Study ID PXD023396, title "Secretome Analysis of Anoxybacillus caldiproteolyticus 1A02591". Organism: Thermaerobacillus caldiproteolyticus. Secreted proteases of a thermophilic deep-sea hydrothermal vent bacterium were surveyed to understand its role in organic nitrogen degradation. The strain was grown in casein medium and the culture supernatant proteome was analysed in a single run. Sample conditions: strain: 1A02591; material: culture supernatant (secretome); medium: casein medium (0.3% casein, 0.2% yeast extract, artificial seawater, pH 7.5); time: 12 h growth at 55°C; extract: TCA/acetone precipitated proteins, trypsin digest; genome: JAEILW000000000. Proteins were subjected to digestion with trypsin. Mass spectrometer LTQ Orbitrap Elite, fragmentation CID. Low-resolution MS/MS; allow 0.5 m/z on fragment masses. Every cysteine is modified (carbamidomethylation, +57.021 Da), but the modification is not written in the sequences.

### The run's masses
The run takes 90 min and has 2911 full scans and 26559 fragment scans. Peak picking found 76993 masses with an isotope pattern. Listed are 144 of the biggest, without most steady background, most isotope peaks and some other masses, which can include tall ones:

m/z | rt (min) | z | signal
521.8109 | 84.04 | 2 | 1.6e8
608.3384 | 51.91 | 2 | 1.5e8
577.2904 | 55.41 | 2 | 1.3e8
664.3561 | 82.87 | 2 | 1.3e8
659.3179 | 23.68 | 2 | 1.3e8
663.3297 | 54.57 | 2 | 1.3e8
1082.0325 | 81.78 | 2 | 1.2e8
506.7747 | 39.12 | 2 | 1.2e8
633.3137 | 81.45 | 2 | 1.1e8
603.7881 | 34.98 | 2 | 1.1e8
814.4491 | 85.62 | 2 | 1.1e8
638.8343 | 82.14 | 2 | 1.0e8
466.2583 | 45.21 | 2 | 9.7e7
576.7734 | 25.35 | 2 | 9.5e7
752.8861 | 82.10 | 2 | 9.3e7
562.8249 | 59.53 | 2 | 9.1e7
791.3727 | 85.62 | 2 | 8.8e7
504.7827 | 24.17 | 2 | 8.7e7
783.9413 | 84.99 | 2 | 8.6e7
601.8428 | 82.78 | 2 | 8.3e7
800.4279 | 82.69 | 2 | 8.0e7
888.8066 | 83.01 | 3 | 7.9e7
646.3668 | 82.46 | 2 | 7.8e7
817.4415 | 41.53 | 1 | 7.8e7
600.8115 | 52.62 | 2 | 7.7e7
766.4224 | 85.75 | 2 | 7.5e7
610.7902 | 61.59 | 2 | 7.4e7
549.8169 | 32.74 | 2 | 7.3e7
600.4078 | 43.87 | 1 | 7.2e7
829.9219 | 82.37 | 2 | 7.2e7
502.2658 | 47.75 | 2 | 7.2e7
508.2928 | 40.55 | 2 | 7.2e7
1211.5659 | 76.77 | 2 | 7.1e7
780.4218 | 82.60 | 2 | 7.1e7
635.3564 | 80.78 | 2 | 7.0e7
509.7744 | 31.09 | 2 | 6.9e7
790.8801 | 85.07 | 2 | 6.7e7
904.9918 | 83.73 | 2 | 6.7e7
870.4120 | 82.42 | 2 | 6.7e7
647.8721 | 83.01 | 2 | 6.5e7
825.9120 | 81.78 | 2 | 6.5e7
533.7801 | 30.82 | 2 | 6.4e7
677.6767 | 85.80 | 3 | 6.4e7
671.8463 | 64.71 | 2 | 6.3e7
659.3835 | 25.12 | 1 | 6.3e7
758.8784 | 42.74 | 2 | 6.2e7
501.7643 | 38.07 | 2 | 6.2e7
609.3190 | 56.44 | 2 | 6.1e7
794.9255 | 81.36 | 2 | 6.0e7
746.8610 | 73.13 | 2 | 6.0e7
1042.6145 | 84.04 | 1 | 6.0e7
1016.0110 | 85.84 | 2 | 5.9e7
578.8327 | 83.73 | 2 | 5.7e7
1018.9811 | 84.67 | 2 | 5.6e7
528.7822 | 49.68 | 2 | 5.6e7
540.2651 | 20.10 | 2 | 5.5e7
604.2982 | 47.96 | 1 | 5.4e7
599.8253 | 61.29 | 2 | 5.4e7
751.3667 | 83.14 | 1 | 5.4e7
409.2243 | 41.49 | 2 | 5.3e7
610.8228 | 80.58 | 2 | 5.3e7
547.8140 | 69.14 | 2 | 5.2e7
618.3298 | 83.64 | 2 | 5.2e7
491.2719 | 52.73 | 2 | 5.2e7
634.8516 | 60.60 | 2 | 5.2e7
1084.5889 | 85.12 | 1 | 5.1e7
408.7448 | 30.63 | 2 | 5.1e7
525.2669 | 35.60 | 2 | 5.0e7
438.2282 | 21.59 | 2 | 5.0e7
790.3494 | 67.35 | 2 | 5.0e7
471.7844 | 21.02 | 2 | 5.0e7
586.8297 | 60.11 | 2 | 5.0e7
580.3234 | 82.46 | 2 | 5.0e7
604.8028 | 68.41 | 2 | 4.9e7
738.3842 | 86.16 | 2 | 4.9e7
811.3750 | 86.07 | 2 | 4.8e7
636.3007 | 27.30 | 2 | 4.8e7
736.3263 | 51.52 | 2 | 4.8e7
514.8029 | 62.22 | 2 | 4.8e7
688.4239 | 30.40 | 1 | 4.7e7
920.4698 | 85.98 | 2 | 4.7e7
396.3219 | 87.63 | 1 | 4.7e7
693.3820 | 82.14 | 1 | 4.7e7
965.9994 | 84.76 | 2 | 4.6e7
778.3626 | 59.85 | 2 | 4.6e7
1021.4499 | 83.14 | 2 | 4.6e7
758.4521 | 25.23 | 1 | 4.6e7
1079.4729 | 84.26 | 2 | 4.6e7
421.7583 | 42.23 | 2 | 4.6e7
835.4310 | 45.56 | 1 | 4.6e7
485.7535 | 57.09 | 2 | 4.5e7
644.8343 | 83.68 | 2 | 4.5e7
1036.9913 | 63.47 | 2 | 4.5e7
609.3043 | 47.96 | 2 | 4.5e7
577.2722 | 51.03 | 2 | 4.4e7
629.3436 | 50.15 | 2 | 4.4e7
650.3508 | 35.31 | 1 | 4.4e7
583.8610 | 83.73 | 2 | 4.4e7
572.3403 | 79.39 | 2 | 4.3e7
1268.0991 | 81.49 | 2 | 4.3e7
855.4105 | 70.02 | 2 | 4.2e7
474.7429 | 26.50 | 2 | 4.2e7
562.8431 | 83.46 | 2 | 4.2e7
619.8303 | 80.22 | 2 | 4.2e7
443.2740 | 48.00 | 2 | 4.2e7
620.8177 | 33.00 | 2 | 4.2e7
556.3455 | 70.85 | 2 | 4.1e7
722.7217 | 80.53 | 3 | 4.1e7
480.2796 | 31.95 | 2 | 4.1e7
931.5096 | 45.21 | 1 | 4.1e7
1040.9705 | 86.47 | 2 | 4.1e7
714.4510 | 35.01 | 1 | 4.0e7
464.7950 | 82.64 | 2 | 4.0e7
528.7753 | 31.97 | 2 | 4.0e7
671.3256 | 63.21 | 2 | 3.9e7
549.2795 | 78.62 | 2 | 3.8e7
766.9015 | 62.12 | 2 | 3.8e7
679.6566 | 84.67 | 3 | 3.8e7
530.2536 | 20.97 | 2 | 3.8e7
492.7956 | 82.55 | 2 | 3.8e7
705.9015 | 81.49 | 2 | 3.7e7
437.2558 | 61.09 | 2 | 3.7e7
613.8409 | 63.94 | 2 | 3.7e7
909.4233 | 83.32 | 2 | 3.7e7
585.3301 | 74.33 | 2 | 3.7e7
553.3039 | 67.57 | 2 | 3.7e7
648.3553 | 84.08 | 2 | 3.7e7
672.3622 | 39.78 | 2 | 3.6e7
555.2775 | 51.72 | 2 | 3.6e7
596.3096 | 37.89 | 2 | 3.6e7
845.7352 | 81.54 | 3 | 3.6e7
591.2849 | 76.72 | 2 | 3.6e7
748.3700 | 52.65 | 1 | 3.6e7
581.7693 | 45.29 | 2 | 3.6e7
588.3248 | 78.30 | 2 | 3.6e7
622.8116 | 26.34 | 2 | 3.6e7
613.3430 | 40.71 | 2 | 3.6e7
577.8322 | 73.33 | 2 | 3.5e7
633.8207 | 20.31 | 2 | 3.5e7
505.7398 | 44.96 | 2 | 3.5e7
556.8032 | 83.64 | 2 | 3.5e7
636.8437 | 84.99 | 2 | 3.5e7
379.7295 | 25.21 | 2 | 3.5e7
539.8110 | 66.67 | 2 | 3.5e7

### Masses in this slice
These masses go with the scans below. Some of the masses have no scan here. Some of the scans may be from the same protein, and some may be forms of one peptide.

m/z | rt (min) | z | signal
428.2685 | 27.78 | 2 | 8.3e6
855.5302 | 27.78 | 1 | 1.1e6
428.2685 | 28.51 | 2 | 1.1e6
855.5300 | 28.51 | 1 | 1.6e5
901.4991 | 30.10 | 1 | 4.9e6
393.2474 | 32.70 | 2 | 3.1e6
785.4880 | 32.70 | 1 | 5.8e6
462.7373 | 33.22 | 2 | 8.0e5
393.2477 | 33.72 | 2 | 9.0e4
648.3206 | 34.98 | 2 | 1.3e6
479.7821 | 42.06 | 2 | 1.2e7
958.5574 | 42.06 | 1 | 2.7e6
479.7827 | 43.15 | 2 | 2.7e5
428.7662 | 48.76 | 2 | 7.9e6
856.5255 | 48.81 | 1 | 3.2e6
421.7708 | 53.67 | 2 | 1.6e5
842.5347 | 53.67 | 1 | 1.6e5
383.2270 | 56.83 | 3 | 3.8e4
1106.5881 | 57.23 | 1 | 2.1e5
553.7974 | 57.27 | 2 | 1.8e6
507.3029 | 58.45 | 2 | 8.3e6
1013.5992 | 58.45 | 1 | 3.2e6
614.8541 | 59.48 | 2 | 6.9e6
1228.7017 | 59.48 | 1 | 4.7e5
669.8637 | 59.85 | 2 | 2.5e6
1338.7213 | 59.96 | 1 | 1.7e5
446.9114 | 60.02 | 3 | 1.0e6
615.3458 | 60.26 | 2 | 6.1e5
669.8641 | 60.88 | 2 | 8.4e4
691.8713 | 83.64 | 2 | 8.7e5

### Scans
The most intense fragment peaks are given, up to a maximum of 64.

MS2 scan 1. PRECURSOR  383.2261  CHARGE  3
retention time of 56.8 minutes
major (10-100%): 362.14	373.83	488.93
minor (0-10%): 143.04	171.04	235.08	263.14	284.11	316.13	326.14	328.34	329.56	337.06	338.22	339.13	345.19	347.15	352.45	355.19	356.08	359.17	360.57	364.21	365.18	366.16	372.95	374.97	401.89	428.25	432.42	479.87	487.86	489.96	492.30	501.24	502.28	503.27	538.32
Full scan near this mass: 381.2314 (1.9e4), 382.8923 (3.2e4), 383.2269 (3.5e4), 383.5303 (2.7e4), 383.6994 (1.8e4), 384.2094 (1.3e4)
Interpreted peaks:
| m/z | ion |
|---|---|
| 345.19 | y3 |
| 432.42 | y7++ |
| 488.93 | y8++ |
| 538.32 | y9++ |
| 171.04 | b2 |
| 143.04 | a2 |
Proposed peptide: AVLNKEFGLR with an M+1 precursor
Match confidence: 0.99

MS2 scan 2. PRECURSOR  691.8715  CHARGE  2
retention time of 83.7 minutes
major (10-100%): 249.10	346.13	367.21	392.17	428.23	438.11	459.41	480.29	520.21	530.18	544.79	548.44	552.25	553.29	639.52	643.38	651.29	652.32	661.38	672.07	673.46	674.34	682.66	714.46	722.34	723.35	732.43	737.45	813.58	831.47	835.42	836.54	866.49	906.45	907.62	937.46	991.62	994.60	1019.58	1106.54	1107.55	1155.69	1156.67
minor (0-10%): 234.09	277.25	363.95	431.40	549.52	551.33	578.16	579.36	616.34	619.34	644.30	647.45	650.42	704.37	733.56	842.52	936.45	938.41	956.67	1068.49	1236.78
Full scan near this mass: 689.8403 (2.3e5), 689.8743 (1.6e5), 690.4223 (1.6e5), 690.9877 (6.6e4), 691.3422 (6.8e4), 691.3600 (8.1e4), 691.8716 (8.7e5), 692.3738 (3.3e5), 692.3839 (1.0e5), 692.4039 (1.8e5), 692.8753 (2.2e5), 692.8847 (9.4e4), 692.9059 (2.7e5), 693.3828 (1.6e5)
Interpreted peaks:
| m/z | ion |
|---|---|
| 234.09 | y2 |
| 392.17 | y4 |
| 552.25 | y5 |
| 651.29 | y6 |
| 722.34 | y7 |
| 835.42 | y8 |
| 906.45 | y9 |
| 1019.58 | y10 |
| 1106.54 | y11 |
| 277.25 | b2 |
| 548.44 | b5 |
| 661.38 | b6 |
| 732.43 | b7 |
| 831.47 | b8 |
| 991.62 | b9 |
| 1236.78 | b12 |
| 704.37 | y7-H2O |
| 346.13 | b3-H2O |
| 643.38 | b6-H2O |
| 714.46 | b7-H2O |
| 249.10 | a2 |
| 520.21 | a5 |
| 682.66 | precursor-H2O++ |
| 549.52 | b5 iso1 |
| 553.29 | y5 iso1 |
| 644.30 | b6-H2O iso1 |
| 652.32 | y6 iso1 |
| 723.35 | y7 iso1 |
| 733.56 | b7 iso1 |
| 836.54 | y8 iso1 |
| 907.62 | y9 iso1 |
| 1107.55 | y11 iso1 |
Proposed peptide: LYSLALAVCSASK
Match confidence: 0.99

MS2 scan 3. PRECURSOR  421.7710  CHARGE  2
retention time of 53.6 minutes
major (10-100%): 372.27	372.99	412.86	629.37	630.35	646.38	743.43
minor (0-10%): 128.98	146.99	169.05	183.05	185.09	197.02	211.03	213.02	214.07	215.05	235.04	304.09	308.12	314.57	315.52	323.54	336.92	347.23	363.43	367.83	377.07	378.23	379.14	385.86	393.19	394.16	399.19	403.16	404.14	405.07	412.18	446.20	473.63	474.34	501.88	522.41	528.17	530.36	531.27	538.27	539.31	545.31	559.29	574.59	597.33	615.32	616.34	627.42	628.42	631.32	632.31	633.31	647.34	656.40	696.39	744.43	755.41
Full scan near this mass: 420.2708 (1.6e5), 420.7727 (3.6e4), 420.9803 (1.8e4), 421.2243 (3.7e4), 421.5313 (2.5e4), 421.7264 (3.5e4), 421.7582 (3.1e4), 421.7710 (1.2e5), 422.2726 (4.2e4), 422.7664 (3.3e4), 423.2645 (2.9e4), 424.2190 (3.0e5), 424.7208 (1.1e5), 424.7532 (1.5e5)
Interpreted peaks:
| m/z | ion |
|---|---|
| 146.99 | y1 |
| 474.34 | y4 |
| 545.31 | y5 |
| 646.38 | y6 |
| 743.43 | y7 |
| 372.27 | y7++ |
| 197.02 | b2 |
| 628.42 | y6-H2O |
| 629.37 | y6-NH3 |
| 169.05 | a2 |
| 412.86 | precursor-H2O++ |
| 647.34 | y6 iso1 |
| 744.43 | y7 iso1 |
Proposed peptide: VPTATILK
Match confidence: 0.99

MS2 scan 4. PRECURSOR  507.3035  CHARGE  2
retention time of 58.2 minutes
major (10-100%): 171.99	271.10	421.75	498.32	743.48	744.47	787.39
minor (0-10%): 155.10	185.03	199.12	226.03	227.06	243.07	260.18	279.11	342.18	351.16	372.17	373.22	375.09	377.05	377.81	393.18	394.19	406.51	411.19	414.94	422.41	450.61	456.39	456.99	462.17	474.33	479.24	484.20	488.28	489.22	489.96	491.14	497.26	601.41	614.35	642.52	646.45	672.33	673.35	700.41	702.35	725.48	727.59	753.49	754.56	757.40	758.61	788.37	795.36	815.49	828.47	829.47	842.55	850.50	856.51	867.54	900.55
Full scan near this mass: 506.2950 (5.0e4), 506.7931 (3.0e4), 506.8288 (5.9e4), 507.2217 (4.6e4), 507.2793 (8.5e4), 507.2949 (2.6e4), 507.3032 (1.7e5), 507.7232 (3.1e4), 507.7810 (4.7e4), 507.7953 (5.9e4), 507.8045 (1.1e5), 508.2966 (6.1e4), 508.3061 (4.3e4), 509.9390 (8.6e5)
Compared with scan 3, the neutral mass is about 171.06 Da heavier. Shared peaks include scan 3's y6, y7 and y7++.
Interpreted peaks:
| m/z | ion |
|---|---|
| 646.45 | y6 |
| 743.48 | y7 |
| 372.17 | y7++ |
| 842.55 | y8 |
| 421.75 | y8++ |
| 171.99 | b2 |
| 271.10 | b3 |
| 725.48 | y7-H2O |
| 155.10 | b2-NH3 |
| 498.32 | precursor-H2O++ |
| 744.47 | y7 iso1 |
Proposed peptide: GNVPTATILK
Match confidence: 0.99

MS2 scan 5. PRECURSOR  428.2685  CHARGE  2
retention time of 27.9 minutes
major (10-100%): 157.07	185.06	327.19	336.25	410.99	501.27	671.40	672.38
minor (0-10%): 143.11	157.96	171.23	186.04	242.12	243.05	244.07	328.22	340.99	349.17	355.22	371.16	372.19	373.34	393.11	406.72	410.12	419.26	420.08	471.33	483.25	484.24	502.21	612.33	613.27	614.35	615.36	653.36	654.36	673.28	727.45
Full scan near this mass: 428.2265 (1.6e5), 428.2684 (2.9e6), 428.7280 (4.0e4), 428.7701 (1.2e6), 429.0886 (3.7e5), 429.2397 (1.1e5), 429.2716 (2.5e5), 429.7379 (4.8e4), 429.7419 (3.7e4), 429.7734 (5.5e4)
Interpreted peaks:
| m/z | ion |
|---|---|
| 372.19 | y3 |
| 501.27 | y4 |
| 614.35 | y5 |
| 671.40 | y6 |
| 336.25 | y6++ |
| 185.06 | b2 |
| 242.12 | b3 |
| 483.25 | y4-H2O |
| 653.36 | y6-H2O |
| 157.07 | a2 |
| 327.19 | a4 or y6-H2O++ |
| 419.26 | precursor-H2O++ |
| 373.34 | y3 iso1 |
| 502.21 | y4 iso1 |
| 615.36 | y5 iso1 |
| 672.38 | y6 iso1 |
Proposed peptide: AIGIEKPK
Match confidence: 0.99

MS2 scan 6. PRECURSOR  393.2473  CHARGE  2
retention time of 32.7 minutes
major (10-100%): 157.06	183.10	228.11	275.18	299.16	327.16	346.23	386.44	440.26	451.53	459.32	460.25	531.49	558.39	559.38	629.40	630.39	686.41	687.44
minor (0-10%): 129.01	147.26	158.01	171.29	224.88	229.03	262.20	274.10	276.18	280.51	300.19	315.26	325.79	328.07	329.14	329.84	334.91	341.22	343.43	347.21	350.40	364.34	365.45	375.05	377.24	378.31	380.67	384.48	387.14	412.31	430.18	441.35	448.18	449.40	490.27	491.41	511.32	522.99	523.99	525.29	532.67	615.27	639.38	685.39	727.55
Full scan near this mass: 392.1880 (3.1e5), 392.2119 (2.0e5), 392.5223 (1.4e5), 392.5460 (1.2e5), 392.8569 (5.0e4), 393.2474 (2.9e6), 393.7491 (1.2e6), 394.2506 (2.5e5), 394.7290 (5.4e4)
Interpreted peaks:
| m/z | ion |
|---|---|
| 147.26 | y1 |
| 275.18 | y3 |
| 346.23 | y4 |
| 459.32 | y5 |
| 558.39 | y6 |
| 629.40 | y7 |
| 686.41 | y8 |
| 157.06 | b2 |
| 228.11 | b3 |
| 327.16 | b4 |
| 440.26 | b5 |
| 511.32 | b6 |
| 639.38 | b8 |
| 412.31 | a5 |
| 384.48 | precursor-H2O++ |
| 441.35 | b5 iso1 |
| 460.25 | y5 iso1 |
| 559.38 | y6 iso1 |
| 630.39 | y7 iso1 |
| 687.44 | y8 iso1 |
Proposed peptide: VGAVIAGAK
Match confidence: 0.99

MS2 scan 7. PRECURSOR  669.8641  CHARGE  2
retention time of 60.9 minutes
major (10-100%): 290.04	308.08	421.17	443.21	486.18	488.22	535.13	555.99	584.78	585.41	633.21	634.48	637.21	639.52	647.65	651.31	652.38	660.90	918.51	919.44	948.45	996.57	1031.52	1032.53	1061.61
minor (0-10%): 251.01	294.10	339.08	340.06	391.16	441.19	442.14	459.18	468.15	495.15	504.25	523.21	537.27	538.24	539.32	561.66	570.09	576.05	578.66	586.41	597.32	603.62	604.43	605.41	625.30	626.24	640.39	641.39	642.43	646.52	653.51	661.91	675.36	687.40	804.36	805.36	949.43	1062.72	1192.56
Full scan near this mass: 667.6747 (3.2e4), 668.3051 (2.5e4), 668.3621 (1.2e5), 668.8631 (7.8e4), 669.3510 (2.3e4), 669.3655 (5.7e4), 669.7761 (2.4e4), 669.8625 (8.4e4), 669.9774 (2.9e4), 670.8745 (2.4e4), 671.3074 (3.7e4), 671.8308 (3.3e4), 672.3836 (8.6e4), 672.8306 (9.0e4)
Interpreted peaks:
| m/z | ion |
|---|---|
| 391.16 | y3 |
| 604.43 | y5 |
| 675.36 | y6 |
| 804.36 | y7 |
| 918.51 | y8 |
| 1031.52 | y9 |
| 584.78 | y10++ |
| 634.48 | y11++ |
| 308.08 | b3 |
| 421.17 | b4 |
| 535.13 | b5 |
| 948.45 | b9 |
| 1061.61 | b10 |
| 1192.56 | b11 |
| 290.04 | b3-H2O |
| 660.90 | precursor-H2O++ |
| 805.36 | y7 iso1 |
| 919.44 | y8 iso1 |
| 949.43 | b9 iso1 |
| 1032.53 | y9 iso1 |
| 1062.72 | b10 iso1 |
Proposed peptide: AVHLNEANVLMK
Match confidence: 0.99

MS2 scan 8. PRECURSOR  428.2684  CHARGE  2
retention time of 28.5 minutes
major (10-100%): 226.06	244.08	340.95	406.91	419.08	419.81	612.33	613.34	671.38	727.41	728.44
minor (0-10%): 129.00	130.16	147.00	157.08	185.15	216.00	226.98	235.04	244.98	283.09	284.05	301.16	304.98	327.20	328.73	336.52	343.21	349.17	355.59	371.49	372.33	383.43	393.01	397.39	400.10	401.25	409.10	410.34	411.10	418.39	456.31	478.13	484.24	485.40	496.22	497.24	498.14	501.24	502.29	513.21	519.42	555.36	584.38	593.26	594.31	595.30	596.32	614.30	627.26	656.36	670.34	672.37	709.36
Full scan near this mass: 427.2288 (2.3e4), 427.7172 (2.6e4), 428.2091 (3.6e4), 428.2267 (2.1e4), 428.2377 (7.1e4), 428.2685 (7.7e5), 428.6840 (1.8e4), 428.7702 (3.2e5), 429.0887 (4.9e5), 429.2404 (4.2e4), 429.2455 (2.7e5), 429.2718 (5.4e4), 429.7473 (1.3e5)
Same precursor as scan 5. Shared peaks include scan 5's b2, y4 and y6.
Interpreted peaks:
| m/z | ion |
|---|---|
| 147.00 | y1 |
| 244.08 | y2 |
| 501.24 | y4 |
| 671.38 | y6 |
| 185.15 | b2 |
| 612.33 | b6 |
| 709.36 | b7 |
| 129.00 | y1-H2O |
| 226.06 | y2-H2O |
| 595.30 | b6-NH3 |
| 157.08 | a2 |
| 584.38 | a6 |
| 419.08 | precursor-H2O++ |
| 502.29 | y4 iso1 |
| 613.34 | b6 iso1 |
| 672.37 | y6 iso1 |
Proposed peptide: AIGIEKPK
Match confidence: 0.98

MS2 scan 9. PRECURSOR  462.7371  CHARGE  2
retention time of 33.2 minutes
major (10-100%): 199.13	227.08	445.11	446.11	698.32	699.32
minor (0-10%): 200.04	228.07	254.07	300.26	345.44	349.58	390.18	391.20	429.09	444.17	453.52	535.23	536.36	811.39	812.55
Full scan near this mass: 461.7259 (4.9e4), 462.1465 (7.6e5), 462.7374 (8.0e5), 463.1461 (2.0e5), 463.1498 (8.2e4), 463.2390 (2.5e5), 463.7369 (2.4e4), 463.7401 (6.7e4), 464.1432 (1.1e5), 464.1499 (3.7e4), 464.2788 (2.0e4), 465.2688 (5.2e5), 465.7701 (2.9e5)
Interpreted peaks:
| m/z | ion |
|---|---|
| 535.23 | y5 |
| 698.32 | y6 |
| 349.58 | y6++ |
| 811.39 | y7 |
| 227.08 | b2 |
| 390.18 | b3 |
| 199.13 | a2 |
| 536.36 | y5 iso1 |
| 699.32 | y6 iso1 |
| 812.55 | y7 iso1 |
Proposed peptide: ILYGDSEK
Match confidence: 0.75
Other contenders: something else (prob. 0.25)

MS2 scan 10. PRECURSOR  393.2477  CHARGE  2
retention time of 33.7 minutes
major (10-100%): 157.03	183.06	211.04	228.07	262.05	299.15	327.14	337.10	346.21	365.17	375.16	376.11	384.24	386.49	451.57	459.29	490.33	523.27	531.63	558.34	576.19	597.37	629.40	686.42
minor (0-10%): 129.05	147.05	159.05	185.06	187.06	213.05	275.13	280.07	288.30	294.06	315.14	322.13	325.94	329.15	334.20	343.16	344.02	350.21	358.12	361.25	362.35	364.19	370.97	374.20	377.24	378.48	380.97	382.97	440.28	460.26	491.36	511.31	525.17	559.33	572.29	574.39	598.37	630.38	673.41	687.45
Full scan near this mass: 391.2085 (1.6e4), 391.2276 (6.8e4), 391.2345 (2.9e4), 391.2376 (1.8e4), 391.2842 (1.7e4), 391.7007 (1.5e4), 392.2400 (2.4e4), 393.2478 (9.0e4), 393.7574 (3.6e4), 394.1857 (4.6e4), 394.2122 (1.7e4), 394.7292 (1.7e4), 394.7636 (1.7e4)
The same precursor as scan 6. Recurring here: that scan's b6, y1, y3, y4, y5, y6, y7 and y8.
Interpreted peaks:
| m/z | ion |
|---|---|
| 147.05 | y1 |
| 275.13 | y3 |
| 346.21 | y4 |
| 459.29 | y5 |
| 558.34 | y6 |
| 629.40 | y7 |
| 686.42 | y8 |
| 157.03 | b2 |
| 228.07 | b3 |
| 327.14 | b4 |
| 440.28 | b5 |
| 511.31 | b6 |
| 329.15 | y4-NH3 |
| 299.15 | a4 |
| 384.24 | precursor-H2O++ |
| 460.26 | y5 iso1 |
| 559.33 | y6 iso1 |
| 630.38 | y7 iso1 |
| 687.45 | y8 iso1 |
Proposed peptide: VGAVIAGAK
Match confidence: 0.99

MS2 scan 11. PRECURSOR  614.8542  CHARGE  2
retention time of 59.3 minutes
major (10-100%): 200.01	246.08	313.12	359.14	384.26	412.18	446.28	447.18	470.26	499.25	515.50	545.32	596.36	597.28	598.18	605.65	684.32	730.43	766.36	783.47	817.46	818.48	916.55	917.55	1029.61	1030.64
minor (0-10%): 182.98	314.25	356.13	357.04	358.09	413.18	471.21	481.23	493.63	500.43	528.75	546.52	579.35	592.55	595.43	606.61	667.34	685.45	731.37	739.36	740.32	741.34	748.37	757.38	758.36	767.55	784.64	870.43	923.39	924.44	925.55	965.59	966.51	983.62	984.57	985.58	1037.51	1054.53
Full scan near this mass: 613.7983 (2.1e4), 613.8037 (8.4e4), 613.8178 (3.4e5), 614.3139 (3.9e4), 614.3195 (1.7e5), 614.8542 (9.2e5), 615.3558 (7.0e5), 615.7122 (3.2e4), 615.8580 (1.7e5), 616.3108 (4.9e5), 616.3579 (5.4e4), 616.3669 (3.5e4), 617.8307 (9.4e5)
Interpreted peaks:
| m/z | ion |
|---|---|
| 246.08 | y2 |
| 359.14 | y3 |
| 446.28 | y4 |
| 545.32 | y5 |
| 730.43 | y7 |
| 817.46 | y8 |
| 916.55 | y9 |
| 1029.61 | y10 |
| 515.50 | y10++ |
| 579.35 | y11++ |
| 200.01 | b2 |
| 313.12 | b3 |
| 412.18 | b4 |
| 499.25 | b5 |
| 684.32 | b7 |
| 783.47 | b8 |
| 870.43 | b9 |
| 983.62 | b10 |
| 1054.53 | b11 |
| 182.98 | b2-NH3 |
| 481.23 | b5-H2O |
| 595.43 | b6-H2O |
| 596.36 | b6-NH3 |
| 667.34 | b7-NH3 |
| 766.36 | b8-NH3 |
| 965.59 | b10-H2O |
| 1037.51 | b11-NH3 |
| 384.26 | a4 |
| 605.65 | precursor-H2O++ |
| 413.18 | b4 iso1 |
| 447.18 | y4 iso1 |
| 500.43 | b5 iso1 |
| 685.45 | b7 iso1 |
| 731.37 | y7 iso1 |
| 767.55 | b8-NH3 iso1 |
| 784.64 | b8 iso1 |
| 818.48 | y8 iso1 |
| 917.55 | y9 iso1 |
| 1030.64 | y10 iso1 |
Proposed peptide: AQIVSNAVSIAR
Match confidence: 0.99

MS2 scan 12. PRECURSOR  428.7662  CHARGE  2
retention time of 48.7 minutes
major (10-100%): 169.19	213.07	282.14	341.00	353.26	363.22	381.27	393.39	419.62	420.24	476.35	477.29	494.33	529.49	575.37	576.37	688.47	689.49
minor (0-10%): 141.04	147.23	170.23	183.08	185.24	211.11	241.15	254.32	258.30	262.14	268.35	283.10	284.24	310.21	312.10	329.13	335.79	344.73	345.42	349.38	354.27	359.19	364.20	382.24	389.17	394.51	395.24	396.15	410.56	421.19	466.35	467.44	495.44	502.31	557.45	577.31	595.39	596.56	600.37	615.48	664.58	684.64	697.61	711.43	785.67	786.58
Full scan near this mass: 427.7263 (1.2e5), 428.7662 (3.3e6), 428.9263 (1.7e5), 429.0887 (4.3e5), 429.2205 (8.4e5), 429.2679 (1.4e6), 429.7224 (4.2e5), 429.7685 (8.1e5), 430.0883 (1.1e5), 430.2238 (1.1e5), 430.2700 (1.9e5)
Interpreted peaks:
| m/z | ion |
|---|---|
| 262.14 | y2 |
| 363.22 | y3 |
| 476.35 | y4 |
| 575.37 | y5 |
| 688.47 | y6 |
| 344.73 | y6++ |
| 393.39 | y7++ |
| 169.19 | b2 |
| 282.14 | b3 |
| 381.27 | b4 |
| 494.33 | b5 |
| 595.39 | b6 |
| 141.04 | a2 |
| 254.32 | a3 |
| 353.26 | a4 |
| 466.35 | a5 |
| 420.24 | precursor-H2O++ |
| 364.20 | y3 iso1 |
| 382.24 | b4 iso1 |
| 477.29 | y4 iso1 |
| 495.44 | b5 iso1 |
| 576.37 | y5 iso1 |
| 596.56 | b6 iso1 |
| 689.49 | y6 iso1 |
Proposed peptide: APIVLTSR
Match confidence: 0.99

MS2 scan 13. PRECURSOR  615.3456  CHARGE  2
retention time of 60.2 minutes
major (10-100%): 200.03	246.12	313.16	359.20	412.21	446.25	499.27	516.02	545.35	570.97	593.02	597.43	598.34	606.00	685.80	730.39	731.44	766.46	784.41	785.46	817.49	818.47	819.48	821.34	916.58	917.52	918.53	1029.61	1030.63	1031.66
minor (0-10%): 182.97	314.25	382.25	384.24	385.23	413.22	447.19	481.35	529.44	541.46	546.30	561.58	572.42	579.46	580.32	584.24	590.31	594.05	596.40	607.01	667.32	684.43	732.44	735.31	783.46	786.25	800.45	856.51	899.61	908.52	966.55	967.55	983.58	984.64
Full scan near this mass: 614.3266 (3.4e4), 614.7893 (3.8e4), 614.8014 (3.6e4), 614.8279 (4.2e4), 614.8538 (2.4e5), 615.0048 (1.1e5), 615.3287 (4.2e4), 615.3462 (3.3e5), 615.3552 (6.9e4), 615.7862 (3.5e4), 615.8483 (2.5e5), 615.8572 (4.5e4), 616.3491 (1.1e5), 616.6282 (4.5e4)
Compared with scan 11, the neutral mass is about 0.98 Da heavier. Shared peaks include that scan's b2, b3, b4, b5, y2, y3, y4 and y5.
Interpreted peaks:
| m/z | ion |
|---|---|
| 246.12 | y2 |
| 359.20 | y3 |
| 446.25 | y4 |
| 545.35 | y5 |
| 731.44 | y7 |
| 818.47 | y8 |
| 917.52 | y9 |
| 1030.63 | y10 |
| 516.02 | y10++ |
| 200.03 | b2 |
| 313.16 | b3 |
| 412.21 | b4 |
| 499.27 | b5 |
| 784.41 | b8 |
| 984.64 | b10 |
| 800.45 | y8-H2O |
| 899.61 | y9-H2O |
| 570.97 | y11-H2O++ |
| 182.97 | b2-NH3 |
| 481.35 | b5-H2O |
| 596.40 | b6-H2O |
| 667.32 | b7-H2O |
| 766.46 | b8-H2O |
| 966.55 | b10-H2O |
| 384.24 | a4 |
| 606.00 | precursor-H2O++ |
| 413.22 | b4 iso1 |
| 447.19 | y4 iso1 |
| 546.30 | y5 iso1 |
| 732.44 | y7 iso1 |
| 785.46 | b8 iso1 |
| 819.48 | y8 iso1 |
| 918.53 | y9 iso1 |
| 1031.66 | y10 iso1 |
Proposed peptide: AQIVSN(deam)AVSIAR
Match confidence: 0.98

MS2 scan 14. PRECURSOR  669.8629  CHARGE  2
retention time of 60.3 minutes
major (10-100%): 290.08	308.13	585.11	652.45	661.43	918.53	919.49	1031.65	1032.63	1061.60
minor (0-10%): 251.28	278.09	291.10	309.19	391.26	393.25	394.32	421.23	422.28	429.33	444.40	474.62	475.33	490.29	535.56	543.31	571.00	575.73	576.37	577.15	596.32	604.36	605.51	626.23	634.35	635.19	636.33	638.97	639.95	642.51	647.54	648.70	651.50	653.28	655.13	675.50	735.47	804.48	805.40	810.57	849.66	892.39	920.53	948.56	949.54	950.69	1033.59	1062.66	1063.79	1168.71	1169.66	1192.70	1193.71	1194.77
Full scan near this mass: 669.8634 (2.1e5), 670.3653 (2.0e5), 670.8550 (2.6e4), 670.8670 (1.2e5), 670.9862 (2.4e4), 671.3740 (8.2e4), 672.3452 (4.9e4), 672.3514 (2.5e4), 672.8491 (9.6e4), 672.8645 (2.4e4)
Same precursor as scan 7. Shared peaks include scan 7's y3, y5, y6, y7, y8, y9, y10++ and y11++.
Interpreted peaks:
| m/z | ion |
|---|---|
| 278.09 | y2 |
| 391.26 | y3 |
| 490.29 | y4 |
| 604.36 | y5 |
| 675.50 | y6 |
| 804.48 | y7 |
| 918.53 | y8 |
| 1031.65 | y9 |
| 1168.71 | y10 |
| 585.11 | y10++ |
| 634.35 | y11++ |
| 308.13 | b3 |
| 421.23 | b4 |
| 735.47 | b7 |
| 948.56 | b9 |
| 1061.60 | b10 |
| 1192.70 | b11 |
| 290.08 | b3-H2O |
| 393.25 | a4 |
| 422.28 | b4 iso1 |
| 605.51 | y5 iso1 |
| 805.40 | y7 iso1 |
| 919.49 | y8 iso1 |
| 949.54 | b9 iso1 |
| 1032.63 | y9 iso1 |
| 1062.66 | b10 iso1 |
| 1169.66 | y10 iso1 |
| 1193.71 | b11 iso1 |
Proposed peptide: AVHLNEANVLMK
Match confidence: 0.99

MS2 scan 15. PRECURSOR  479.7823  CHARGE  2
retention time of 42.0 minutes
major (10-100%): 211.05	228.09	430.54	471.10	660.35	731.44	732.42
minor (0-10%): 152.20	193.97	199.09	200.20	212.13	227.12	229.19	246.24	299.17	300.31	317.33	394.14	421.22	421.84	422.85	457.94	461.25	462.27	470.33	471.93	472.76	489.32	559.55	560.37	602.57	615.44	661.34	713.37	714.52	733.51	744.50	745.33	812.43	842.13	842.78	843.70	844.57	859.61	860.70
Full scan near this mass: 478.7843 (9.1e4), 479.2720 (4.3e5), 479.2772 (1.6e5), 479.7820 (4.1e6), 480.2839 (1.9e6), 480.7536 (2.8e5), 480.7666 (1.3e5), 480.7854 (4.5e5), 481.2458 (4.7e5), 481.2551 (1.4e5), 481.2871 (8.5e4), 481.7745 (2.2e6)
Interpreted peaks:
| m/z | ion |
|---|---|
| 246.24 | y2 |
| 660.35 | y6 |
| 731.44 | y7 |
| 859.61 | y8 |
| 228.09 | b2 |
| 299.17 | b3 |
| 211.05 | b2-NH3 |
| 430.54 | y8++ or y4 |
| 471.10 | precursor-H2O++ |
| 661.34 | y6 iso1 |
| 732.42 | y7 iso1 |
| 860.70 | y8 iso1 |
Proposed peptide: VQATELAVK
Match confidence: 0.99

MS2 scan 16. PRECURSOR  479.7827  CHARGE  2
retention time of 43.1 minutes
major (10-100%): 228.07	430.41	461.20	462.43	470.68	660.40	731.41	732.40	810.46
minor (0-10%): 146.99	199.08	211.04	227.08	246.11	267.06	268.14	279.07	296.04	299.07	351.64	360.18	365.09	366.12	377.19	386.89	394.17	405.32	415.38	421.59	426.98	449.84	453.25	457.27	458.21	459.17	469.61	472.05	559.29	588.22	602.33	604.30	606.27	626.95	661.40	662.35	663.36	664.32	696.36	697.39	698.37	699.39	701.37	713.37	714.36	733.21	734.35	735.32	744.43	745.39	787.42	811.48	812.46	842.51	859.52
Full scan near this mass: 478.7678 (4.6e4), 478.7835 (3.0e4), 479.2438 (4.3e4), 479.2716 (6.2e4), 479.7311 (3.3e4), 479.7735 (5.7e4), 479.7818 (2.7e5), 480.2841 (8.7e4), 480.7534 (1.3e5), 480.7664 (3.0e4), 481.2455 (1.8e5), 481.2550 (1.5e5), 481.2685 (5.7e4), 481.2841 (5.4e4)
The same precursor as scan 15. Shared peaks include scan 15's b2, b3, y2, y6, y7 and y8.
Interpreted peaks:
| m/z | ion |
|---|---|
| 246.11 | y2 |
| 559.29 | y5 |
| 660.40 | y6 |
| 731.41 | y7 |
| 859.52 | y8 |
| 228.07 | b2 |
| 299.07 | b3 |
| 812.46 | b8 |
| 714.36 | y7-NH3 |
| 211.04 | b2-NH3 |
| 696.36 | b7-NH3 |
| 430.41 | y8++ or y4 |
| 470.68 | precursor-H2O++ |
| 661.40 | y6 iso1 |
| 732.40 | y7 iso1 |
Proposed peptide: VQATELAVK
Match confidence: 0.99

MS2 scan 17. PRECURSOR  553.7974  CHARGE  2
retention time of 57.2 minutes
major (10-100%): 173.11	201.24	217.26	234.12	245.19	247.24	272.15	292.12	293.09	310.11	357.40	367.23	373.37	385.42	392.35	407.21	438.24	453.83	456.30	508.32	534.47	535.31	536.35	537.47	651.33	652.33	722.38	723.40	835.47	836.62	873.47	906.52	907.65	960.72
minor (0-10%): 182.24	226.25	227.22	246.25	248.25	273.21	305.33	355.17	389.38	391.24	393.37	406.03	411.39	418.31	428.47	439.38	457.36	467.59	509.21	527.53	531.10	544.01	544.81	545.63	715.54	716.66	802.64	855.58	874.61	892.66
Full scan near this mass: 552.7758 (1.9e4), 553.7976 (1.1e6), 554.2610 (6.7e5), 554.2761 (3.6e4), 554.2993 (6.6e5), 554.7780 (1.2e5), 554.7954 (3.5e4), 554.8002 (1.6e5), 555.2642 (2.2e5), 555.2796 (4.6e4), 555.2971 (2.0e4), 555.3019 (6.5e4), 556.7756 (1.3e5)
Relative to scan 2, this peptide measures about 276.15 Da lighter. Shared peaks include that scan's y2, y4, y6, y7, y8 and y9. Shifted by that mass: that scan's b5 to 272.15 (b3 here), b6 to 385.42 (b4 here), b7 to 456.30 (b5 here), b9 to 715.54 (b7 here).
Interpreted peaks:
| m/z | ion |
|---|---|
| 234.12 | y2 |
| 305.33 | y3 |
| 392.35 | y4 |
| 651.33 | y6 |
| 722.38 | y7 |
| 835.47 | y8 |
| 418.31 | y8++ |
| 906.52 | y9 |
| 453.83 | y9++ |
| 201.24 | b2 |
| 272.15 | b3 |
| 385.42 | b4 |
| 456.30 | b5 |
| 715.54 | b7 |
| 873.47 | b9 |
| 535.31 | y5-NH3 |
| 367.23 | b4-H2O |
| 438.24 | b5-H2O |
| 855.58 | b9-H2O |
| 173.11 | a2 |
| 544.81 | precursor-H2O++ |
| 393.37 | y4 iso1 |
| 439.38 | b5-H2O iso1 |
| 457.36 | b5 iso1 |
| 652.33 | y6 iso1 |
| 716.66 | b7 iso1 |
| 723.40 | y7 iso1 |
| 836.62 | y8 iso1 |
| 874.61 | b9 iso1 |
| 907.65 | y9 iso1 |
Proposed peptide: SLALAVCSASK
Match confidence: 0.99

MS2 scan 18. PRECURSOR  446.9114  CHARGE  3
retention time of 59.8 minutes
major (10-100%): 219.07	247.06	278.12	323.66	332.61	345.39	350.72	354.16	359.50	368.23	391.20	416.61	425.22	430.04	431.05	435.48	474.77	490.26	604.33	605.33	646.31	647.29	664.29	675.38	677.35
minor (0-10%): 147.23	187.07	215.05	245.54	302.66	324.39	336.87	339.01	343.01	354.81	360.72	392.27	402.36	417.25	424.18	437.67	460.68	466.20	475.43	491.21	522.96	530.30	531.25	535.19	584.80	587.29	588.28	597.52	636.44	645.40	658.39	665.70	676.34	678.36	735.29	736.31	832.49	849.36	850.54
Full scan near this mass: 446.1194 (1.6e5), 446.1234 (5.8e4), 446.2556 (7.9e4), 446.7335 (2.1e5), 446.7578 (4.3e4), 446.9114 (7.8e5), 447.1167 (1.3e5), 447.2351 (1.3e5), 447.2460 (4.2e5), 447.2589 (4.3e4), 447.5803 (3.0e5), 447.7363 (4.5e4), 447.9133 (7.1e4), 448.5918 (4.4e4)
The same neutral mass as scan 14, in a different charge state and at about the same time. Recurring here: that scan's b7, y2, y3, y4, y5, y6 and y10++.
Interpreted peaks:
| m/z | ion |
|---|---|
| 147.23 | y1 |
| 278.12 | y2 |
| 391.20 | y3 |
| 490.26 | y4 |
| 604.33 | y5 |
| 302.66 | y5++ |
| 675.38 | y6 |
| 584.80 | y10++ |
| 535.19 | b5 |
| 664.29 | b6 |
| 332.61 | b6++ |
| 735.29 | b7 |
| 368.23 | b7++ |
| 849.36 | b8 |
| 425.22 | b8++ |
| 474.77 | b9++ |
| 531.25 | b10++ |
| 587.29 | y5-NH3 |
| 646.31 | b6-H2O |
| 323.66 | b6-H2O++ |
| 392.27 | y3 iso1 |
| 491.21 | y4 iso1 |
| 605.33 | y5 iso1 |
| 647.29 | b6-H2O iso1 |
| 676.34 | y6 iso1 |
| 736.31 | b7 iso1 |
| 850.54 | b8 iso1 |
Proposed peptide: AVHLNEANVLMK
Match confidence: 0.99

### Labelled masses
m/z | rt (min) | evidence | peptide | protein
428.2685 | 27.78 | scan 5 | AIGIEKPK | Phosphate butyryltransferase (A0A7V9Z3J5)
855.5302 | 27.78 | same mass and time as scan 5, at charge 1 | AIGIEKPK | Phosphate butyryltransferase (A0A7V9Z3J5)
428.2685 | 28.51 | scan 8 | AIGIEKPK | Phosphate butyryltransferase (A0A7V9Z3J5)
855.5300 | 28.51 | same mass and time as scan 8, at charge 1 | AIGIEKPK | Phosphate butyryltransferase (A0A7V9Z3J5)
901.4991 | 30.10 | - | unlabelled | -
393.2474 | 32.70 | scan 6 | VGAVIAGAK | Phosphate butyryltransferase (A0A7V9Z3J5)
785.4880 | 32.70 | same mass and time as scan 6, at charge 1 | VGAVIAGAK | Phosphate butyryltransferase (A0A7V9Z3J5)
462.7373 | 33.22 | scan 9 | ILYGDSEK (uncertain) | Phosphate butyryltransferase (A0A7V9Z3J5), if the peptide is right
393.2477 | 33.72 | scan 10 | VGAVIAGAK | Phosphate butyryltransferase (A0A7V9Z3J5)
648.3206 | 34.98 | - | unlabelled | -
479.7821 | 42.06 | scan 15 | VQATELAVK | Phosphate butyryltransferase (A0A7V9Z3J5)
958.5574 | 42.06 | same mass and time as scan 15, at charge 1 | VQATELAVK | Phosphate butyryltransferase (A0A7V9Z3J5)
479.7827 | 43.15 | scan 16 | VQATELAVK | Phosphate butyryltransferase (A0A7V9Z3J5)
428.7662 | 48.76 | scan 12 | APIVLTSR | Phosphate butyryltransferase (A0A7V9Z3J5)
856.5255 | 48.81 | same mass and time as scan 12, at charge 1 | APIVLTSR | Phosphate butyryltransferase (A0A7V9Z3J5)
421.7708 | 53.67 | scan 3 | VPTATILK | Phosphate butyryltransferase (A0A7V9Z3J5)
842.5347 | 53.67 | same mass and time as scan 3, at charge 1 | VPTATILK | Phosphate butyryltransferase (A0A7V9Z3J5)
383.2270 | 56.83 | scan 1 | AVLNKEFGLR with an M+1 precursor | Phosphate butyryltransferase (A0A7V9Z3J5)
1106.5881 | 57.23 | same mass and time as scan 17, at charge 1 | SLALAVCSASK | Phosphate butyryltransferase (A0A7V9Z3J5)
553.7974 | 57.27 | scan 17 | SLALAVCSASK | Phosphate butyryltransferase (A0A7V9Z3J5)
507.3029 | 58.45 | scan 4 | GNVPTATILK | Phosphate butyryltransferase (A0A7V9Z3J5)
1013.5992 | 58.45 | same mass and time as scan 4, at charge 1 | GNVPTATILK | Phosphate butyryltransferase (A0A7V9Z3J5)
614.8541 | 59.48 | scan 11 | AQIVSNAVSIAR | Phosphate butyryltransferase (A0A7V9Z3J5)
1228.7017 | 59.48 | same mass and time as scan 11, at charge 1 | AQIVSNAVSIAR | Phosphate butyryltransferase (A0A7V9Z3J5)
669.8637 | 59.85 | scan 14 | AVHLNEANVLMK | Phosphate butyryltransferase (A0A7V9Z3J5)
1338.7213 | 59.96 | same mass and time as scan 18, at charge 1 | AVHLNEANVLMK | Phosphate butyryltransferase (A0A7V9Z3J5)
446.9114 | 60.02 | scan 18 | AVHLNEANVLMK | Phosphate butyryltransferase (A0A7V9Z3J5)
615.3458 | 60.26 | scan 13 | AQIVSN(deam)AVSIAR | Phosphate butyryltransferase (A0A7V9Z3J5)
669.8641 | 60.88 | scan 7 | AVHLNEANVLMK | Phosphate butyryltransferase (A0A7V9Z3J5)
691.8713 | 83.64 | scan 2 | LYSLALAVCSASK | Phosphate butyryltransferase (A0A7V9Z3J5)

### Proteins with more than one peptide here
- Scans 1, 2, 3, 4, 5, 6, 7, 8, 10, 11, 12, 13, 14, 15, 16, 17 and 18: 11 peptides of Phosphate butyryltransferase (HNR31_000141, A0A7V9Z3J5, Thermaerobacillus caldiproteolyticus). These scans cover residues 88-128, 165-184, 275-291 and 299-311 of its 311 residues. Scan 9 may belong here too.